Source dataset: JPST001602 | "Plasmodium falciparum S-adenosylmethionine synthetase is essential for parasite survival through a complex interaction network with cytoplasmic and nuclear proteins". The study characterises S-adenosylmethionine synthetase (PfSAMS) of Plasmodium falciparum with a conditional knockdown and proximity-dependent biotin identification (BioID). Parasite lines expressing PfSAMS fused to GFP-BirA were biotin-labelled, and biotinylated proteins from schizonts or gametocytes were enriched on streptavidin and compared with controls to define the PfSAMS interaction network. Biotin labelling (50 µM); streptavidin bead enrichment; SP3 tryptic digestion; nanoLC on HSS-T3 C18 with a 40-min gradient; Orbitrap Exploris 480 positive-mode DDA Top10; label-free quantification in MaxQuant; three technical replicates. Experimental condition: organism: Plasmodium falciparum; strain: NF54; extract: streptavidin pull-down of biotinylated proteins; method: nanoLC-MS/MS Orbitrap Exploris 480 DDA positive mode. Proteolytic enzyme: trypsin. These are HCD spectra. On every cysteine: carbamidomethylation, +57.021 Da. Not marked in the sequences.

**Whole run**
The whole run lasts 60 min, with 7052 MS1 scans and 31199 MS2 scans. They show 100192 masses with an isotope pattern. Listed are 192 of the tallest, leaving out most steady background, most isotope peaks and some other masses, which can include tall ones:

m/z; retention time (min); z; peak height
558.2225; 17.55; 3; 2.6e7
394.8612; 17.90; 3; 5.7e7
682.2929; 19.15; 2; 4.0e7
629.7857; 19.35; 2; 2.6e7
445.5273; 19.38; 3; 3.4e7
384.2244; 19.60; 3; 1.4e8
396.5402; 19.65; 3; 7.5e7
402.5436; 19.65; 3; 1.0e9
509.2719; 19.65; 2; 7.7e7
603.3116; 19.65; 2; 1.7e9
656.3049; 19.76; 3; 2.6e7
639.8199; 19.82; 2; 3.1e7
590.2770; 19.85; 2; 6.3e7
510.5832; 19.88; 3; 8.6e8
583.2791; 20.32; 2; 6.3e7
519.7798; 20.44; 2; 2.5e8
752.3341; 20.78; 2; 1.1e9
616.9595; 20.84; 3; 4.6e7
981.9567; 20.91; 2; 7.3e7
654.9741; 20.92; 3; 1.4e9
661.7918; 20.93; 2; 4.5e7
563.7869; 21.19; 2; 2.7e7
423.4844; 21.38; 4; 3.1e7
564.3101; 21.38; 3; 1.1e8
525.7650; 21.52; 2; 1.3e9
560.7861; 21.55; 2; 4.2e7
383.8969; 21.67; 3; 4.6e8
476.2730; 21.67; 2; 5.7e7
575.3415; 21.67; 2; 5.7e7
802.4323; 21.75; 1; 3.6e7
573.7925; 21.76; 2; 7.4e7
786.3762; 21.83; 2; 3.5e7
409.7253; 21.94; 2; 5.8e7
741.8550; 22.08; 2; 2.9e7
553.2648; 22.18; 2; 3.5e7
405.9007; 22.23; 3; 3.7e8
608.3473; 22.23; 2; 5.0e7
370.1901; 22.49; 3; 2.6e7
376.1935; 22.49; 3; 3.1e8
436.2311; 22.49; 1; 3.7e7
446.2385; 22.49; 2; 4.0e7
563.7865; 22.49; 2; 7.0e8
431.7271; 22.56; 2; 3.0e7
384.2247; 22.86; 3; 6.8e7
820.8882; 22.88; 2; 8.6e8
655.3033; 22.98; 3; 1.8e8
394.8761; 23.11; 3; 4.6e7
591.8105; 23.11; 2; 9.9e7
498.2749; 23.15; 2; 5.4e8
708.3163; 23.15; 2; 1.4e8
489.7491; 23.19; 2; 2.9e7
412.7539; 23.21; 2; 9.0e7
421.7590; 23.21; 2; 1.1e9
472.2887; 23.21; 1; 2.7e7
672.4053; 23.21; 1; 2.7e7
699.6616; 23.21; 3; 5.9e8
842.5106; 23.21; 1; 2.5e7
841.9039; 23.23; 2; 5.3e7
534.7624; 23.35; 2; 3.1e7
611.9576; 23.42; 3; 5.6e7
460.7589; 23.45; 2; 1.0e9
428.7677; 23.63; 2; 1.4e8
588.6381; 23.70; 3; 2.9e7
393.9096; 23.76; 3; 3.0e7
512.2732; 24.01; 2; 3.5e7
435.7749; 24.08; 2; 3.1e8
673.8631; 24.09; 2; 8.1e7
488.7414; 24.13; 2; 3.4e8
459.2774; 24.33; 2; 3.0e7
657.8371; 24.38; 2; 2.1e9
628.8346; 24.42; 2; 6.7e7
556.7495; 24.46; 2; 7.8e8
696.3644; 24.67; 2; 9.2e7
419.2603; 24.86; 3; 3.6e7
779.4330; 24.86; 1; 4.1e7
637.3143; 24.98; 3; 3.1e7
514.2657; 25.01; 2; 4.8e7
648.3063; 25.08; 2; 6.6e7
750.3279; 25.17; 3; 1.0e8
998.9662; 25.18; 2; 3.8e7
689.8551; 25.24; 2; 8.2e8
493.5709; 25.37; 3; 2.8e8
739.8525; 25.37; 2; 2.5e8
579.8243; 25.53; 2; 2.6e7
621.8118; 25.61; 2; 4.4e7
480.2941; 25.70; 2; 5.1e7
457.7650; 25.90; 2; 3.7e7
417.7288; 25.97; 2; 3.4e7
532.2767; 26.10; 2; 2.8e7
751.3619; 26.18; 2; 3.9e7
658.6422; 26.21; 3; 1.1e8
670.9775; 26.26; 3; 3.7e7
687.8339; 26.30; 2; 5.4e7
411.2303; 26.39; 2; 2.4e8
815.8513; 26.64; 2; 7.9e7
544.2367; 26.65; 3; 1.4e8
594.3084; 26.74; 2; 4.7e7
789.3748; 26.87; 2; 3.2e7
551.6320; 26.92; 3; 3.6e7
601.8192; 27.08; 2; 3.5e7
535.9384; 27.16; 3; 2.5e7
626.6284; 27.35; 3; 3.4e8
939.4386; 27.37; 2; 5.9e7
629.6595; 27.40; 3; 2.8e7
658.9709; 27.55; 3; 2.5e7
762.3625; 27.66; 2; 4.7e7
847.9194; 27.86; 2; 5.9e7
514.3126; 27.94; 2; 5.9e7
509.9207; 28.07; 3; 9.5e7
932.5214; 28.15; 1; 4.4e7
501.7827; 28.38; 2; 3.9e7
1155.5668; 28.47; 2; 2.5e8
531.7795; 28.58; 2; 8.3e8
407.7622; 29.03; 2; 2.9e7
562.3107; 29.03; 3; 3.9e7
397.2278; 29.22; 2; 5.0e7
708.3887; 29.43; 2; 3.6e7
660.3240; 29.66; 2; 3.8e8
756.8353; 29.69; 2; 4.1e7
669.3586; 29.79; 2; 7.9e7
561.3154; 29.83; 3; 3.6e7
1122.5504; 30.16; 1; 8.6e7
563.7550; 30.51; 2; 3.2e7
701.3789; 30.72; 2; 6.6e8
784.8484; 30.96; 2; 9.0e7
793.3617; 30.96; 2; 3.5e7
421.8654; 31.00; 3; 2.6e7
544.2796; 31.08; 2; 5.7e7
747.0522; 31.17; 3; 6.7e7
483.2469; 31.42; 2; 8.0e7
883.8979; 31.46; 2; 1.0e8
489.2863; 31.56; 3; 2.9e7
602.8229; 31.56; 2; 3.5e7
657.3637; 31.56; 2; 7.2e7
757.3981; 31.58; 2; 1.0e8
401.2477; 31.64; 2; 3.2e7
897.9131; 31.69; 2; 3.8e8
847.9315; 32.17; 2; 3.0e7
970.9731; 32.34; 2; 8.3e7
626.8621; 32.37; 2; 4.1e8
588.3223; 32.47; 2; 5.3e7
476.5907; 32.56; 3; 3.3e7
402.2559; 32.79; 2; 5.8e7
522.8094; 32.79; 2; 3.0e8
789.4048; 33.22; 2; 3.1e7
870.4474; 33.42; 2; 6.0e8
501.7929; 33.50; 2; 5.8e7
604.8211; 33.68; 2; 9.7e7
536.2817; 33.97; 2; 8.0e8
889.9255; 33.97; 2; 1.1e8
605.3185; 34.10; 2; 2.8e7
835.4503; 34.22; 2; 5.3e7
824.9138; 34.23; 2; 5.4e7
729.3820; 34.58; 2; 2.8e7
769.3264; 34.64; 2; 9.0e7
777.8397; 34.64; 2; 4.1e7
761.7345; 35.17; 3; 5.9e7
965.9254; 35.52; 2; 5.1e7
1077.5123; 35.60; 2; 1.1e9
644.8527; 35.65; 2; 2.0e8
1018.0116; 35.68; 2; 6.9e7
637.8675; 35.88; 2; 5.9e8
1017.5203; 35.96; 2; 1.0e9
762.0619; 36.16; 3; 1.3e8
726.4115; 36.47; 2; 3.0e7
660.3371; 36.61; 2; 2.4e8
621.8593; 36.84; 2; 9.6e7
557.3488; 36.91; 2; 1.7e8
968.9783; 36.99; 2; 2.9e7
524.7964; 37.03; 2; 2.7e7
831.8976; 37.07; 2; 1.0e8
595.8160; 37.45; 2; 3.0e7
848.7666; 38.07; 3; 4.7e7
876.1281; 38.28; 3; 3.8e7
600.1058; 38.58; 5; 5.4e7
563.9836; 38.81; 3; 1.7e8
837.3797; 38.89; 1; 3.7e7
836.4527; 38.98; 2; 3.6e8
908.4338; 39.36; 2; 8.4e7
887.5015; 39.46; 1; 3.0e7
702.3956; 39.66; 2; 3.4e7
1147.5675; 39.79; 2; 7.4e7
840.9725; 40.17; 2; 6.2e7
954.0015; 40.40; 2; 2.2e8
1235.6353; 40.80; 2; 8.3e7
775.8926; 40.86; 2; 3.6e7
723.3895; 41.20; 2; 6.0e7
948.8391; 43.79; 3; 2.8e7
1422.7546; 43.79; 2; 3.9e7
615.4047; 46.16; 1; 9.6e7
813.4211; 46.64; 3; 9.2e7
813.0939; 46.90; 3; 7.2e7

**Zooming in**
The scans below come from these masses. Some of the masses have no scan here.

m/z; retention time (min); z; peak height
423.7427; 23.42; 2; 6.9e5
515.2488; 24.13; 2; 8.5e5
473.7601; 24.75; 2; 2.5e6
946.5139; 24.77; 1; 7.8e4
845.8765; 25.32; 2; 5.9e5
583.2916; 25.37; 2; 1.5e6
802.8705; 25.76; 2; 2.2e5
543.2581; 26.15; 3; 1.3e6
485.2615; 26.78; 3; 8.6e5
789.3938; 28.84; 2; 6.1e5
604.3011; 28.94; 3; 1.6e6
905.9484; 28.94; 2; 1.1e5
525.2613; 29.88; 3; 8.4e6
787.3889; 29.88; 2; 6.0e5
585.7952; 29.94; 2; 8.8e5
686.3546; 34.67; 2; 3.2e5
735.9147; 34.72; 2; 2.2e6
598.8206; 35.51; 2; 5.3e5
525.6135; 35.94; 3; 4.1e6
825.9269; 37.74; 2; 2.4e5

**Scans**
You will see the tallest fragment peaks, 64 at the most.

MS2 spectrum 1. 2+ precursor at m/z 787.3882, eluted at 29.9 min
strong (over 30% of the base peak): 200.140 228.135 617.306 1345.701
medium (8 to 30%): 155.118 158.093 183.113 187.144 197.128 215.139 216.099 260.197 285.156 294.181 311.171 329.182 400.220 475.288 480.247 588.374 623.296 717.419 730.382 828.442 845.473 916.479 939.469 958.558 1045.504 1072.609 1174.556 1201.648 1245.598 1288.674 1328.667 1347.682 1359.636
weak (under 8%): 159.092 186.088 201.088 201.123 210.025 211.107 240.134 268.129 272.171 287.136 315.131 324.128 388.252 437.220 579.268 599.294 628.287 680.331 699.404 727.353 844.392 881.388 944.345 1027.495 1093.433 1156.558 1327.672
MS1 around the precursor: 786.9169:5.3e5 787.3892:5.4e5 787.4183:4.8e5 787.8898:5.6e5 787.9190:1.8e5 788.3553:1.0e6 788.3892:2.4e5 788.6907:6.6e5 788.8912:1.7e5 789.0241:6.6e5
Peptide call: LTNAEEWIHGEFK
How sure: confident, 99%
What each peak is:
imm(W) 159.092
a2 187.144
b2-H2O 197.128
b2 215.139
internal-TNA 287.136
y2 294.181
b3-H2O 311.171
internal-NAE 315.131
internal-HGE 324.128
b3 329.182
b4 400.220
y4 480.247
y9-NH3²⁺ 579.268
y5-H2O 599.294
y5 617.306
y10²⁺ 623.296
y11²⁺ 680.331
y6 730.382
b7 844.392
y7 916.479
b8-H2O 939.469
y8-H2O 1027.495
y8 1045.504
y9-H2O 1156.558
y9 1174.556
y10 1245.598
y11 1359.636
Another precursor seems to contribute: NLGSENLQELSQIK/2 at m/z 786.92, with b2 228.135, y2 260.197, b3 285.156, y4 475.288, y5 588.374, y6 717.419, y7 845.473, y8 958.558, y9 1072.609, y10 1201.648, y11 1288.674, y12 1345.701

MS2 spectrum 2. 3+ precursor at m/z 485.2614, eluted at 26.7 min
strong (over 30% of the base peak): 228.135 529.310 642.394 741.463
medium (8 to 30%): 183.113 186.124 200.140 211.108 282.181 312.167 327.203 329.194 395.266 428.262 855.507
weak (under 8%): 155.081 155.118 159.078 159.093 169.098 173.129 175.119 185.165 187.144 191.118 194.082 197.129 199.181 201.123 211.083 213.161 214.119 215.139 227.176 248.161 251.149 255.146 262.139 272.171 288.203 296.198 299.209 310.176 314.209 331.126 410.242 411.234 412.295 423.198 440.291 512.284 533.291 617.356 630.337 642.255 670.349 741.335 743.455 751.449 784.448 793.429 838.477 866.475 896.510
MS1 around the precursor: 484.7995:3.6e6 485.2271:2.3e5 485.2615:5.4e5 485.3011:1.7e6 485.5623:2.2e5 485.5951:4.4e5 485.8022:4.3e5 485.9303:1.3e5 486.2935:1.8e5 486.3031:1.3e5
Peptide call: NIDNTLIHVADTK
How sure: probable, 90%
What each peak is:
a2 200.140
b2-NH3 211.108
b2 228.135
y2 248.161
internal-DNT 331.126
internal-HVAD 423.198
y5 533.291
y6 670.349
y8 896.510
Another precursor seems to contribute: LNVITVGPR/2 at m/z 484.80, with y1 175.119, y2 272.171, b3 327.203, y3 329.194, y4 428.262, y5 529.310, y6 642.394, y7 741.463, y8 855.507

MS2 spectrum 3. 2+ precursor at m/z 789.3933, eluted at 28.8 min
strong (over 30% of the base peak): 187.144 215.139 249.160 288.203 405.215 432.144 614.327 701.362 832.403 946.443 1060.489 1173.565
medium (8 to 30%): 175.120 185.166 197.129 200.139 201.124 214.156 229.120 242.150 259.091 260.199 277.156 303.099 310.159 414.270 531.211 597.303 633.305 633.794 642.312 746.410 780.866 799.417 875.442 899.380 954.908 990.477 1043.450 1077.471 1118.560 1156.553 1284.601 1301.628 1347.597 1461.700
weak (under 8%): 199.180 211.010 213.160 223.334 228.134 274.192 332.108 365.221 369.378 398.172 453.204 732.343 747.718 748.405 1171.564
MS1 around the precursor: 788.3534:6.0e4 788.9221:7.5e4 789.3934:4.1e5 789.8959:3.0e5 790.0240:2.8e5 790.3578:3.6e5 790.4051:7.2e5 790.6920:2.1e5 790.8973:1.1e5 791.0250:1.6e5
Peptide call: YIQINNMSPNDLR
How sure: confident, 99%
What each peak is:
y1 175.120
internal-IN-CO 200.139
internal-DL-CO 201.124
internal-IQ-CO 214.156
internal-IN 228.134
internal-DL 229.120
internal-IQ 242.150
a2 249.160
b2 277.156
y2 288.203
b3 405.215
y5-NH3 597.303
y5 614.327
y11-H2O²⁺ 642.312
y6 701.362
y7 832.403
y8 946.443
y9-NH3 1043.450
y9 1060.489
y10-NH3 1156.553
y10 1173.565
y11-NH3 1284.601
y11 1301.628

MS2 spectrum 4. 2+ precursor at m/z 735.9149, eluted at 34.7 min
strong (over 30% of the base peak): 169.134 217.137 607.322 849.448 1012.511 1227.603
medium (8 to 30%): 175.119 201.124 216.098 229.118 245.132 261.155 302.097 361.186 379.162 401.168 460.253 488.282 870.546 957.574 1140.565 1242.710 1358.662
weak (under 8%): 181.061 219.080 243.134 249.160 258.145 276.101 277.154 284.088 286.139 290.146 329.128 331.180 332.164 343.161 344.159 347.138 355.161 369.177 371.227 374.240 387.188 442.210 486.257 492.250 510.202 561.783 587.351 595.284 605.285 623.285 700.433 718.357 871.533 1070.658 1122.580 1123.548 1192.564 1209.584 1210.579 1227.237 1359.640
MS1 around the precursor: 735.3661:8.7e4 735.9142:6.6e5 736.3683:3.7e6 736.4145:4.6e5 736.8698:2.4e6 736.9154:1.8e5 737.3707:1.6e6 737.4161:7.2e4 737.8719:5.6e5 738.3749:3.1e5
Peptide call: VEGDISGLLVNINK
How sure: confident, 99%
What each peak is:
a2 201.124
b2 229.118
a3 258.145
y2 261.155
b3 286.139
y3 374.240
b4 401.168
y4 488.282
y5 587.351
y6 700.433
y8 870.546
y9 957.574
y10 1070.658
y12 1242.710
Another precursor seems to contribute: LMSQYIEFVADR/2 at m/z 736.37, with y1 175.119, b2 245.132, y2 290.146, b3 332.164, y3 361.186, y4 460.253, y5 607.322, b5 623.285, y7 849.448, y8 1012.511, y9 1140.565, y10 1227.603

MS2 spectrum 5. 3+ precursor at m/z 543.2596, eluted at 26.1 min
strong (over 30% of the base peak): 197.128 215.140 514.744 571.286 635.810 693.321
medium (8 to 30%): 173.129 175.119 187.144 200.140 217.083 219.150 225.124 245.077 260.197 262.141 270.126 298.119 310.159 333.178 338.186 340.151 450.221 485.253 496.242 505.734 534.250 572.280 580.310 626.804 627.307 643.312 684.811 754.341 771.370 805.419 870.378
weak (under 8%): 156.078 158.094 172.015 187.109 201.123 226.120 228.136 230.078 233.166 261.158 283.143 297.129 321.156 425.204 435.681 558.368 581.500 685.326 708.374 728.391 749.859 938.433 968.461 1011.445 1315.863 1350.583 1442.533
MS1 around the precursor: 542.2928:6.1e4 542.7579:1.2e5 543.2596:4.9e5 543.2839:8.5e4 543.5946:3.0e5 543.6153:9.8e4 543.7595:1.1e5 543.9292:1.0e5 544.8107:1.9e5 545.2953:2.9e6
Peptide call: ELDEIEREEFYR
How sure: confident, 99%
What each peak is:
y1-NH3 158.094
y1 175.119
a2 215.140
internal-DE-CO 217.083
b2-H2O 225.124
internal-DE 245.077
y2-NH3 321.156
y2 338.186
b3-H2O 340.151
y6²⁺ 450.221
y3 485.253
y7-H2O²⁺ 505.734
y7²⁺ 514.744
y8²⁺ 571.286
y9-H2O²⁺ 626.804
y9-H2O²⁺ 13C 627.307
y9²⁺ 635.810
y10-NH3²⁺ 684.811
y10²⁺ 693.321
y11²⁺ 749.859
y7-NH3 1011.445

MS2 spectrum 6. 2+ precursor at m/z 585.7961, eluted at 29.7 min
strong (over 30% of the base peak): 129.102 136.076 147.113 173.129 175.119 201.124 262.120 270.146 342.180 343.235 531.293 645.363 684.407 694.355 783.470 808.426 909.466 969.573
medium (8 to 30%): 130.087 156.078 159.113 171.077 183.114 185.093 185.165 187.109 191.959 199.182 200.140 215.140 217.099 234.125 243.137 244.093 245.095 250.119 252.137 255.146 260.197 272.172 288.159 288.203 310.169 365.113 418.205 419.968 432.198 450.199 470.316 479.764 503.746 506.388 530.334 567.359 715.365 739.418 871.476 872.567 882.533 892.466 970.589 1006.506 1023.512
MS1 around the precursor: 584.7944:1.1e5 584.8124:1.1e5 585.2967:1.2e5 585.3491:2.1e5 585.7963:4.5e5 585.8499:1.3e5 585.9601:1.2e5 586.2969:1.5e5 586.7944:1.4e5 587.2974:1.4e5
Peptide call: FNTYDELLR
How sure: confident, 99%
What each peak is:
imm(Y) 136.076
y1 175.119
a2 234.125
b2-NH3 245.095
b2 262.120
y2 288.203
y8-NH3²⁺ 503.746
y4 530.334
y5 645.363
y6 808.426
y7 909.466
y8 1023.512

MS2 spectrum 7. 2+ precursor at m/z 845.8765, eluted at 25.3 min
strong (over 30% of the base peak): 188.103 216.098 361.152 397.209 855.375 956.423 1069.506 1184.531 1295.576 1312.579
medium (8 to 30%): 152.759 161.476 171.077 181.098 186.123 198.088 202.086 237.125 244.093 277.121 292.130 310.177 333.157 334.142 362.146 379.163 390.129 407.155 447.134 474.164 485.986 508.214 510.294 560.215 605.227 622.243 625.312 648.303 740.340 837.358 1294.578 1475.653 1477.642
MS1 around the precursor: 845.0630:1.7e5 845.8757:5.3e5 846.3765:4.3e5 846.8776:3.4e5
Peptide call: NTYQDITDDDLSYK
How sure: confident, 99%
What each peak is:
a2 188.103
b2-H2O 198.088
b2 216.098
internal-QD 244.093
internal-YQ 292.130
y2 310.177
b3-H2O 361.152
b3 379.163
y3 397.209
internal-YQD 407.155
internal-TDDD 447.134
y4 510.294
b5-NH3 605.227
b5 622.243
y6 740.340
precursor-NH3²⁺ 837.358
y7 855.375
y8 956.423
y9 1069.506
y10 1184.531
y11-H2O 1294.578
y11-NH3 1295.576
y11 1312.579
y12 1475.653

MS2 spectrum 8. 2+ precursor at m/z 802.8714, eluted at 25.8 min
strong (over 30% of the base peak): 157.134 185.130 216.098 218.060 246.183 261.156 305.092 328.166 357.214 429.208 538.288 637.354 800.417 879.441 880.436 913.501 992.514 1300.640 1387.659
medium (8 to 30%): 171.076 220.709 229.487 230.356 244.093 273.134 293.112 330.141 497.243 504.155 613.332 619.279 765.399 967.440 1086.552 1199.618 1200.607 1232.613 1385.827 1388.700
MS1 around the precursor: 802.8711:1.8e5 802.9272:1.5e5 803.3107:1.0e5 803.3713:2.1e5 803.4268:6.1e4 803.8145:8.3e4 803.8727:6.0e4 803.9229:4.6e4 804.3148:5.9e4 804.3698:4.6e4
Peptide call: unassigned

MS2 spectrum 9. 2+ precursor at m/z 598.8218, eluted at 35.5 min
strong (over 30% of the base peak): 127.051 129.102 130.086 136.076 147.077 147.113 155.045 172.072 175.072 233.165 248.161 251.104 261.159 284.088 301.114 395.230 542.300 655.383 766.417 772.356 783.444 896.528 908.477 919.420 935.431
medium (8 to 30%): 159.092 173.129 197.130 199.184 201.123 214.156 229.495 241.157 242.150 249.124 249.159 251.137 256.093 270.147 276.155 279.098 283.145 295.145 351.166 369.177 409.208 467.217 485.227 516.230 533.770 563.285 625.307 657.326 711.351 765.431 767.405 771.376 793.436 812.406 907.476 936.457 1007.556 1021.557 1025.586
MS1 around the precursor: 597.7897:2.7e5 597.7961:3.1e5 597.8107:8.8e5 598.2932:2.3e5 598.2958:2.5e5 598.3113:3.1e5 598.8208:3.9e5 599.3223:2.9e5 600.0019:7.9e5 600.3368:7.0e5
Peptide call: GNELQIFFTK
How sure: confident, 99%
What each peak is:
y1-H2O 129.102
y1-NH3 130.086
y1 147.113
b2-NH3 155.045
b2 172.072
y2 248.161
b3-NH3 284.088
b3 301.114
y3 395.230
y4 542.300
y5 655.383
y6-H2O 765.431
y6-NH3 766.417
y6 783.444
y7 896.528
y8-H2O 1007.556

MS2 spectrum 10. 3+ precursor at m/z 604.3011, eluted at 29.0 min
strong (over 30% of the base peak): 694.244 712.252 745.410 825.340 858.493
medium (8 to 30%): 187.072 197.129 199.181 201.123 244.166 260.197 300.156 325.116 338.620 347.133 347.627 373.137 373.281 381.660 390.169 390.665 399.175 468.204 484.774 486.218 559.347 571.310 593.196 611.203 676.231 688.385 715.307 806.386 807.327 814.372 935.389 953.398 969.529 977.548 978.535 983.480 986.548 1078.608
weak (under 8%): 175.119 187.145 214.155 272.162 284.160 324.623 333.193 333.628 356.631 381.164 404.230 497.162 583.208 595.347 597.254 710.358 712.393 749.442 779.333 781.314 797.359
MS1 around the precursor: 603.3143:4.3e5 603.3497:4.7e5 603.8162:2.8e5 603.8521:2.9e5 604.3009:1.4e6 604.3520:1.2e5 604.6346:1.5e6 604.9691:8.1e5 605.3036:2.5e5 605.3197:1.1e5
Peptide call: EDDHNTIQIGEGELLK
How sure: confident, 99%
What each peak is:
internal-GE 187.072
y3²⁺ 187.145
y2 260.197
internal-IGE 300.156
b6-H2O²⁺ 347.627
b6²⁺ 356.631
internal-GEGE 373.137
y3 373.281
y9-H2O²⁺ 484.774
b4 497.162
y5 559.347
a5 583.208
b5-H2O 593.196
b5 611.203
y6 688.385
b6-H2O 694.244
b6 712.252
y7 745.410
b7-H2O 807.327
b7 825.340
y8 858.493
b8-H2O 935.389
b8 953.398
y9-NH3 969.529
y9 986.548

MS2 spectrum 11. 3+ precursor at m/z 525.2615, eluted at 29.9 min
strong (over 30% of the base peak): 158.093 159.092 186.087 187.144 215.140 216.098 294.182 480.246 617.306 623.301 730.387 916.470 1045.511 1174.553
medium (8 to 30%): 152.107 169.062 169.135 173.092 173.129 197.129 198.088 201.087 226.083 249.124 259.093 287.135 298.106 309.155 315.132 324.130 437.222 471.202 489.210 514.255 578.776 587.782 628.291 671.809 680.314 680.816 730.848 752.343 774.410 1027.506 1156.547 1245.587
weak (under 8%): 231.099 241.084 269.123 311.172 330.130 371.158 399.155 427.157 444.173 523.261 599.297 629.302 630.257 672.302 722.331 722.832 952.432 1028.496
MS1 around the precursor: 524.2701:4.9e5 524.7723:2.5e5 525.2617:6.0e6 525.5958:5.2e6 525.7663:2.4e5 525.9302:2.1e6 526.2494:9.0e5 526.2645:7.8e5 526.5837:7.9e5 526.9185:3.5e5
The same neutral mass as scan 1, at another charge and at about the same time. Recurring here: that scan's y5, y6, y7, y8, y9, y10, y10²⁺ and y11²⁺.
Peptide call: LTNAEEWIHGEFK
How sure: confident, 99%
What each peak is:
internal-NA-CO 158.093
imm(W) 159.092
internal-AE-CO 173.092
internal-NA 186.087
a2 187.144
b2-H2O 197.129
internal-TN-H2O 198.088
internal-AE 201.087
b2 215.140
internal-TN 216.098
internal-EE-CO 231.099
internal-EE-H2O 241.084
internal-EE 259.093
internal-TNA-H2O 269.123
internal-TNA 287.135
y2 294.182
y5²⁺ 309.155
b3-H2O 311.172
internal-NAE 315.132
internal-HGE 324.130
internal-AEE 330.130
internal-NAEE 444.173
internal-HGEF 471.202
y4 480.246
y8-H2O²⁺ 514.255
y8²⁺ 523.261
y9-H2O²⁺ 578.776
y9²⁺ 587.782
y5-H2O 599.297
y5 617.306
y10²⁺ 623.301
y11-NH3²⁺ 671.809
y11²⁺ 680.314
y12-NH3²⁺ 722.331
y12-NH3²⁺ 13C 722.832
y6 730.387
y12²⁺ 730.848
y7 916.470
y8-H2O 1027.506
y8-NH3 1028.496
y8 1045.511
y9-H2O 1156.547
y9 1174.553
y10 1245.587

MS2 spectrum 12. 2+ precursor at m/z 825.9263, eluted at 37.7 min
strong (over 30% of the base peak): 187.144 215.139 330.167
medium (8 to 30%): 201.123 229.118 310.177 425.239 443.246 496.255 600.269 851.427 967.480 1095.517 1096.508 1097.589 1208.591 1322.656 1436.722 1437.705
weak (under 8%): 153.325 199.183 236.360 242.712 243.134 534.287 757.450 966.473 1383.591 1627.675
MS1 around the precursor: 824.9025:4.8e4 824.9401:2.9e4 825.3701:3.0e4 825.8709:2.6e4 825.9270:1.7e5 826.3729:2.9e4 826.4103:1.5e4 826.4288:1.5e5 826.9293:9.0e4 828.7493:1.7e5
Peptide call: TIDLLEDNQLWYK
How sure: confident, 99%
What each peak is:
a2 187.144
internal-ID-CO 201.123
b2 215.139
internal-ID 229.118
internal-LE 243.134
y2 310.177
b3 330.167
b4-H2O 425.239
b4 443.246
y3 496.255
y6 851.427
y7 966.473
y7 13C 967.480
y8 1095.517
y9 1208.591
y11 1436.722

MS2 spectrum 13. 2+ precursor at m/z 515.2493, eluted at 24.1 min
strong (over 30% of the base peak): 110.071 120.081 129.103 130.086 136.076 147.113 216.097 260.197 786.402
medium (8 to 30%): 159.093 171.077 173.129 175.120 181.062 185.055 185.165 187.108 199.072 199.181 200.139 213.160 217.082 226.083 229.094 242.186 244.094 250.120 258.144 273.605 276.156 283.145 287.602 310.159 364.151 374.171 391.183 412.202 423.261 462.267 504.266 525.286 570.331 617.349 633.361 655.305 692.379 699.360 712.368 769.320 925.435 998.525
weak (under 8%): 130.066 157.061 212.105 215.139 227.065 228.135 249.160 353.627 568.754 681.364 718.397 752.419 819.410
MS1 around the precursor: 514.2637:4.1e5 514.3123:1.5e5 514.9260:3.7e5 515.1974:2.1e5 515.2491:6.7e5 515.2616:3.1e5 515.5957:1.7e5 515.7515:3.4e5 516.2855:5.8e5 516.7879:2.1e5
Peptide call: NESEFYLK
How sure: confident, 99%
What each peak is:
imm(F) 120.081
y1-H2O 129.103
y1-NH3 130.086
imm(Y) 136.076
y1 147.113
internal-ES-H2O 199.072
a2 216.097
internal-ES 217.082
b2-H2O 226.083
b2-NH3 227.065
y2-H2O 242.186
b2 244.094
y2 260.197
internal-SEF 364.151
y3 423.261
y4 570.331
y5-H2O 681.364
y6 786.402

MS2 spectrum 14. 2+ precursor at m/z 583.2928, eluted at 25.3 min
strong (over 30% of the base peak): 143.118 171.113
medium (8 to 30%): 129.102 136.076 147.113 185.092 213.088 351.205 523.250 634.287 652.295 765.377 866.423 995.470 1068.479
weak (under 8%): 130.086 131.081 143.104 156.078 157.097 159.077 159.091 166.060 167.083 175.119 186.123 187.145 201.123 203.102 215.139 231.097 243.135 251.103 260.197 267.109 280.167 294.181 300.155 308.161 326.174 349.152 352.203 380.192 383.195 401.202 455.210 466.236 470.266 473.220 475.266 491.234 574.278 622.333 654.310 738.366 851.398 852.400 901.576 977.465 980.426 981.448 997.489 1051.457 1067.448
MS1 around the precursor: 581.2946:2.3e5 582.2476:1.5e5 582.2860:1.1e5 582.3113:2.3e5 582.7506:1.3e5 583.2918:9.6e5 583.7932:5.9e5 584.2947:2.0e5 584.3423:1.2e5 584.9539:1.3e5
Peptide call: GIETIEGDGFK
How sure: confident, 99%
What each peak is:
y1-H2O 129.102
y1-NH3 130.086
a2 143.118
y1 147.113
b2 171.113
internal-TI-CO 187.145
internal-ET-CO 203.102
internal-ET-H2O 213.088
internal-TI 215.139
internal-ET 231.097
internal-IE 243.135
y2 294.181
b3 300.155
y3 351.205
y7²⁺ 383.195
b4 401.202
y4 466.236
y5 523.250
precursor-H2O²⁺ 574.278
y6-H2O 634.287
y6 652.295
y7 765.377
y8 866.423
y9-H2O 977.465
y9 995.470

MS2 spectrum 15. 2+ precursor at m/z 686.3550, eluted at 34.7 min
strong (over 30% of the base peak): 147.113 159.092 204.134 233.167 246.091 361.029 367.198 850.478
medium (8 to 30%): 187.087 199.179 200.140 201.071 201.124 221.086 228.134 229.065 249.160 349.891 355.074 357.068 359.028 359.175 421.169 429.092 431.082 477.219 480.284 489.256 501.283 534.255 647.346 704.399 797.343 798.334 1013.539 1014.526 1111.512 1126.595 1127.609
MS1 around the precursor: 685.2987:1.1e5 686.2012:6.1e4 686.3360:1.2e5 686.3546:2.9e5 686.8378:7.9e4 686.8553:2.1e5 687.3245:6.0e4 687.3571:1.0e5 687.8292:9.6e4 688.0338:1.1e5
Peptide call: MNLYEQIIYGK
How sure: confident, 99%
What each peak is:
y1 147.113
y2 204.134
b2-NH3 229.065
b2 246.091
b3 359.175
y3 367.198
internal-YEQ 421.169
y4 480.284
internal-LYEQ 534.255
y6-NH3 704.399
y7 850.478
y8 1013.539

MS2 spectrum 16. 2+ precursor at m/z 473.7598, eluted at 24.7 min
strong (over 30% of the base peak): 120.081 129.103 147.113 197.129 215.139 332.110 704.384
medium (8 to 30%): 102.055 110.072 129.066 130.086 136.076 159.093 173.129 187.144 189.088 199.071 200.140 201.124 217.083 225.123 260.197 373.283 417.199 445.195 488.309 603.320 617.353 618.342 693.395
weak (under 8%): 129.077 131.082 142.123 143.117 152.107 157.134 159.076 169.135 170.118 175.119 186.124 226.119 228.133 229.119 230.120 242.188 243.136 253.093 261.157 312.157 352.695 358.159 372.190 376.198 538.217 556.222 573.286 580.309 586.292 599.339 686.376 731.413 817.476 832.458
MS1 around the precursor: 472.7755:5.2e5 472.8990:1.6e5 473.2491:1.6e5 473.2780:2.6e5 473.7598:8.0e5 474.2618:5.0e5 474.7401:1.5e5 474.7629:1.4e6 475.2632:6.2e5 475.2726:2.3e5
Peptide call: EISEDLIK
How sure: confident, 98%
What each peak is:
a1 102.055
y1-H2O 129.103
y1-NH3 130.086
y1 147.113
internal-IS-CO 173.129
internal-SE-CO 189.088
internal-SE-H2O 199.071
internal-IS 201.124
a2 215.139
internal-SE 217.083
b2-H2O 225.123
internal-DL 229.119
y2-H2O 242.188
b2 243.136
y2 260.197
b3-H2O 312.157
internal-SED 332.110
y6²⁺ 352.695
internal-EDL 358.159
y3 373.283
internal-ISED 445.195
y4 488.309
b5-H2O 556.222
y5-H2O 599.339
y5 617.353
y6-H2O 686.376
y6 704.384
y7 817.476

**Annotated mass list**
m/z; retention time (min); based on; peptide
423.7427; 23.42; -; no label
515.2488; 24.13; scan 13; NESEFYLK
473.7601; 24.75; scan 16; EISEDLIK
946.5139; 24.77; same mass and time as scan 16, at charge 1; EISEDLIK
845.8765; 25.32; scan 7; NTYQDITDDDLSYK
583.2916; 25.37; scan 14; GIETIEGDGFK
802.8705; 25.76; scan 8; no label
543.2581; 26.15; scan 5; ELDEIEREEFYR
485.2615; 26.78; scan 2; NIDNTLIHVADTK
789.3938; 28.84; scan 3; YIQINNMSPNDLR
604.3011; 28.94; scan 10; EDDHNTIQIGEGELLK
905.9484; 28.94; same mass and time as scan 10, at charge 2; EDDHNTIQIGEGELLK
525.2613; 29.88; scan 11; LTNAEEWIHGEFK
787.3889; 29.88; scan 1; LTNAEEWIHGEFK
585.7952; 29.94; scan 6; FNTYDELLR
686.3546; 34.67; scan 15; MNLYEQIIYGK
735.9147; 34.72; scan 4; VEGDISGLLVNINK
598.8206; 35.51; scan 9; GNELQIFFTK
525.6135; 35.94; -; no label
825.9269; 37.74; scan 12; TIDLLEDNQLWYK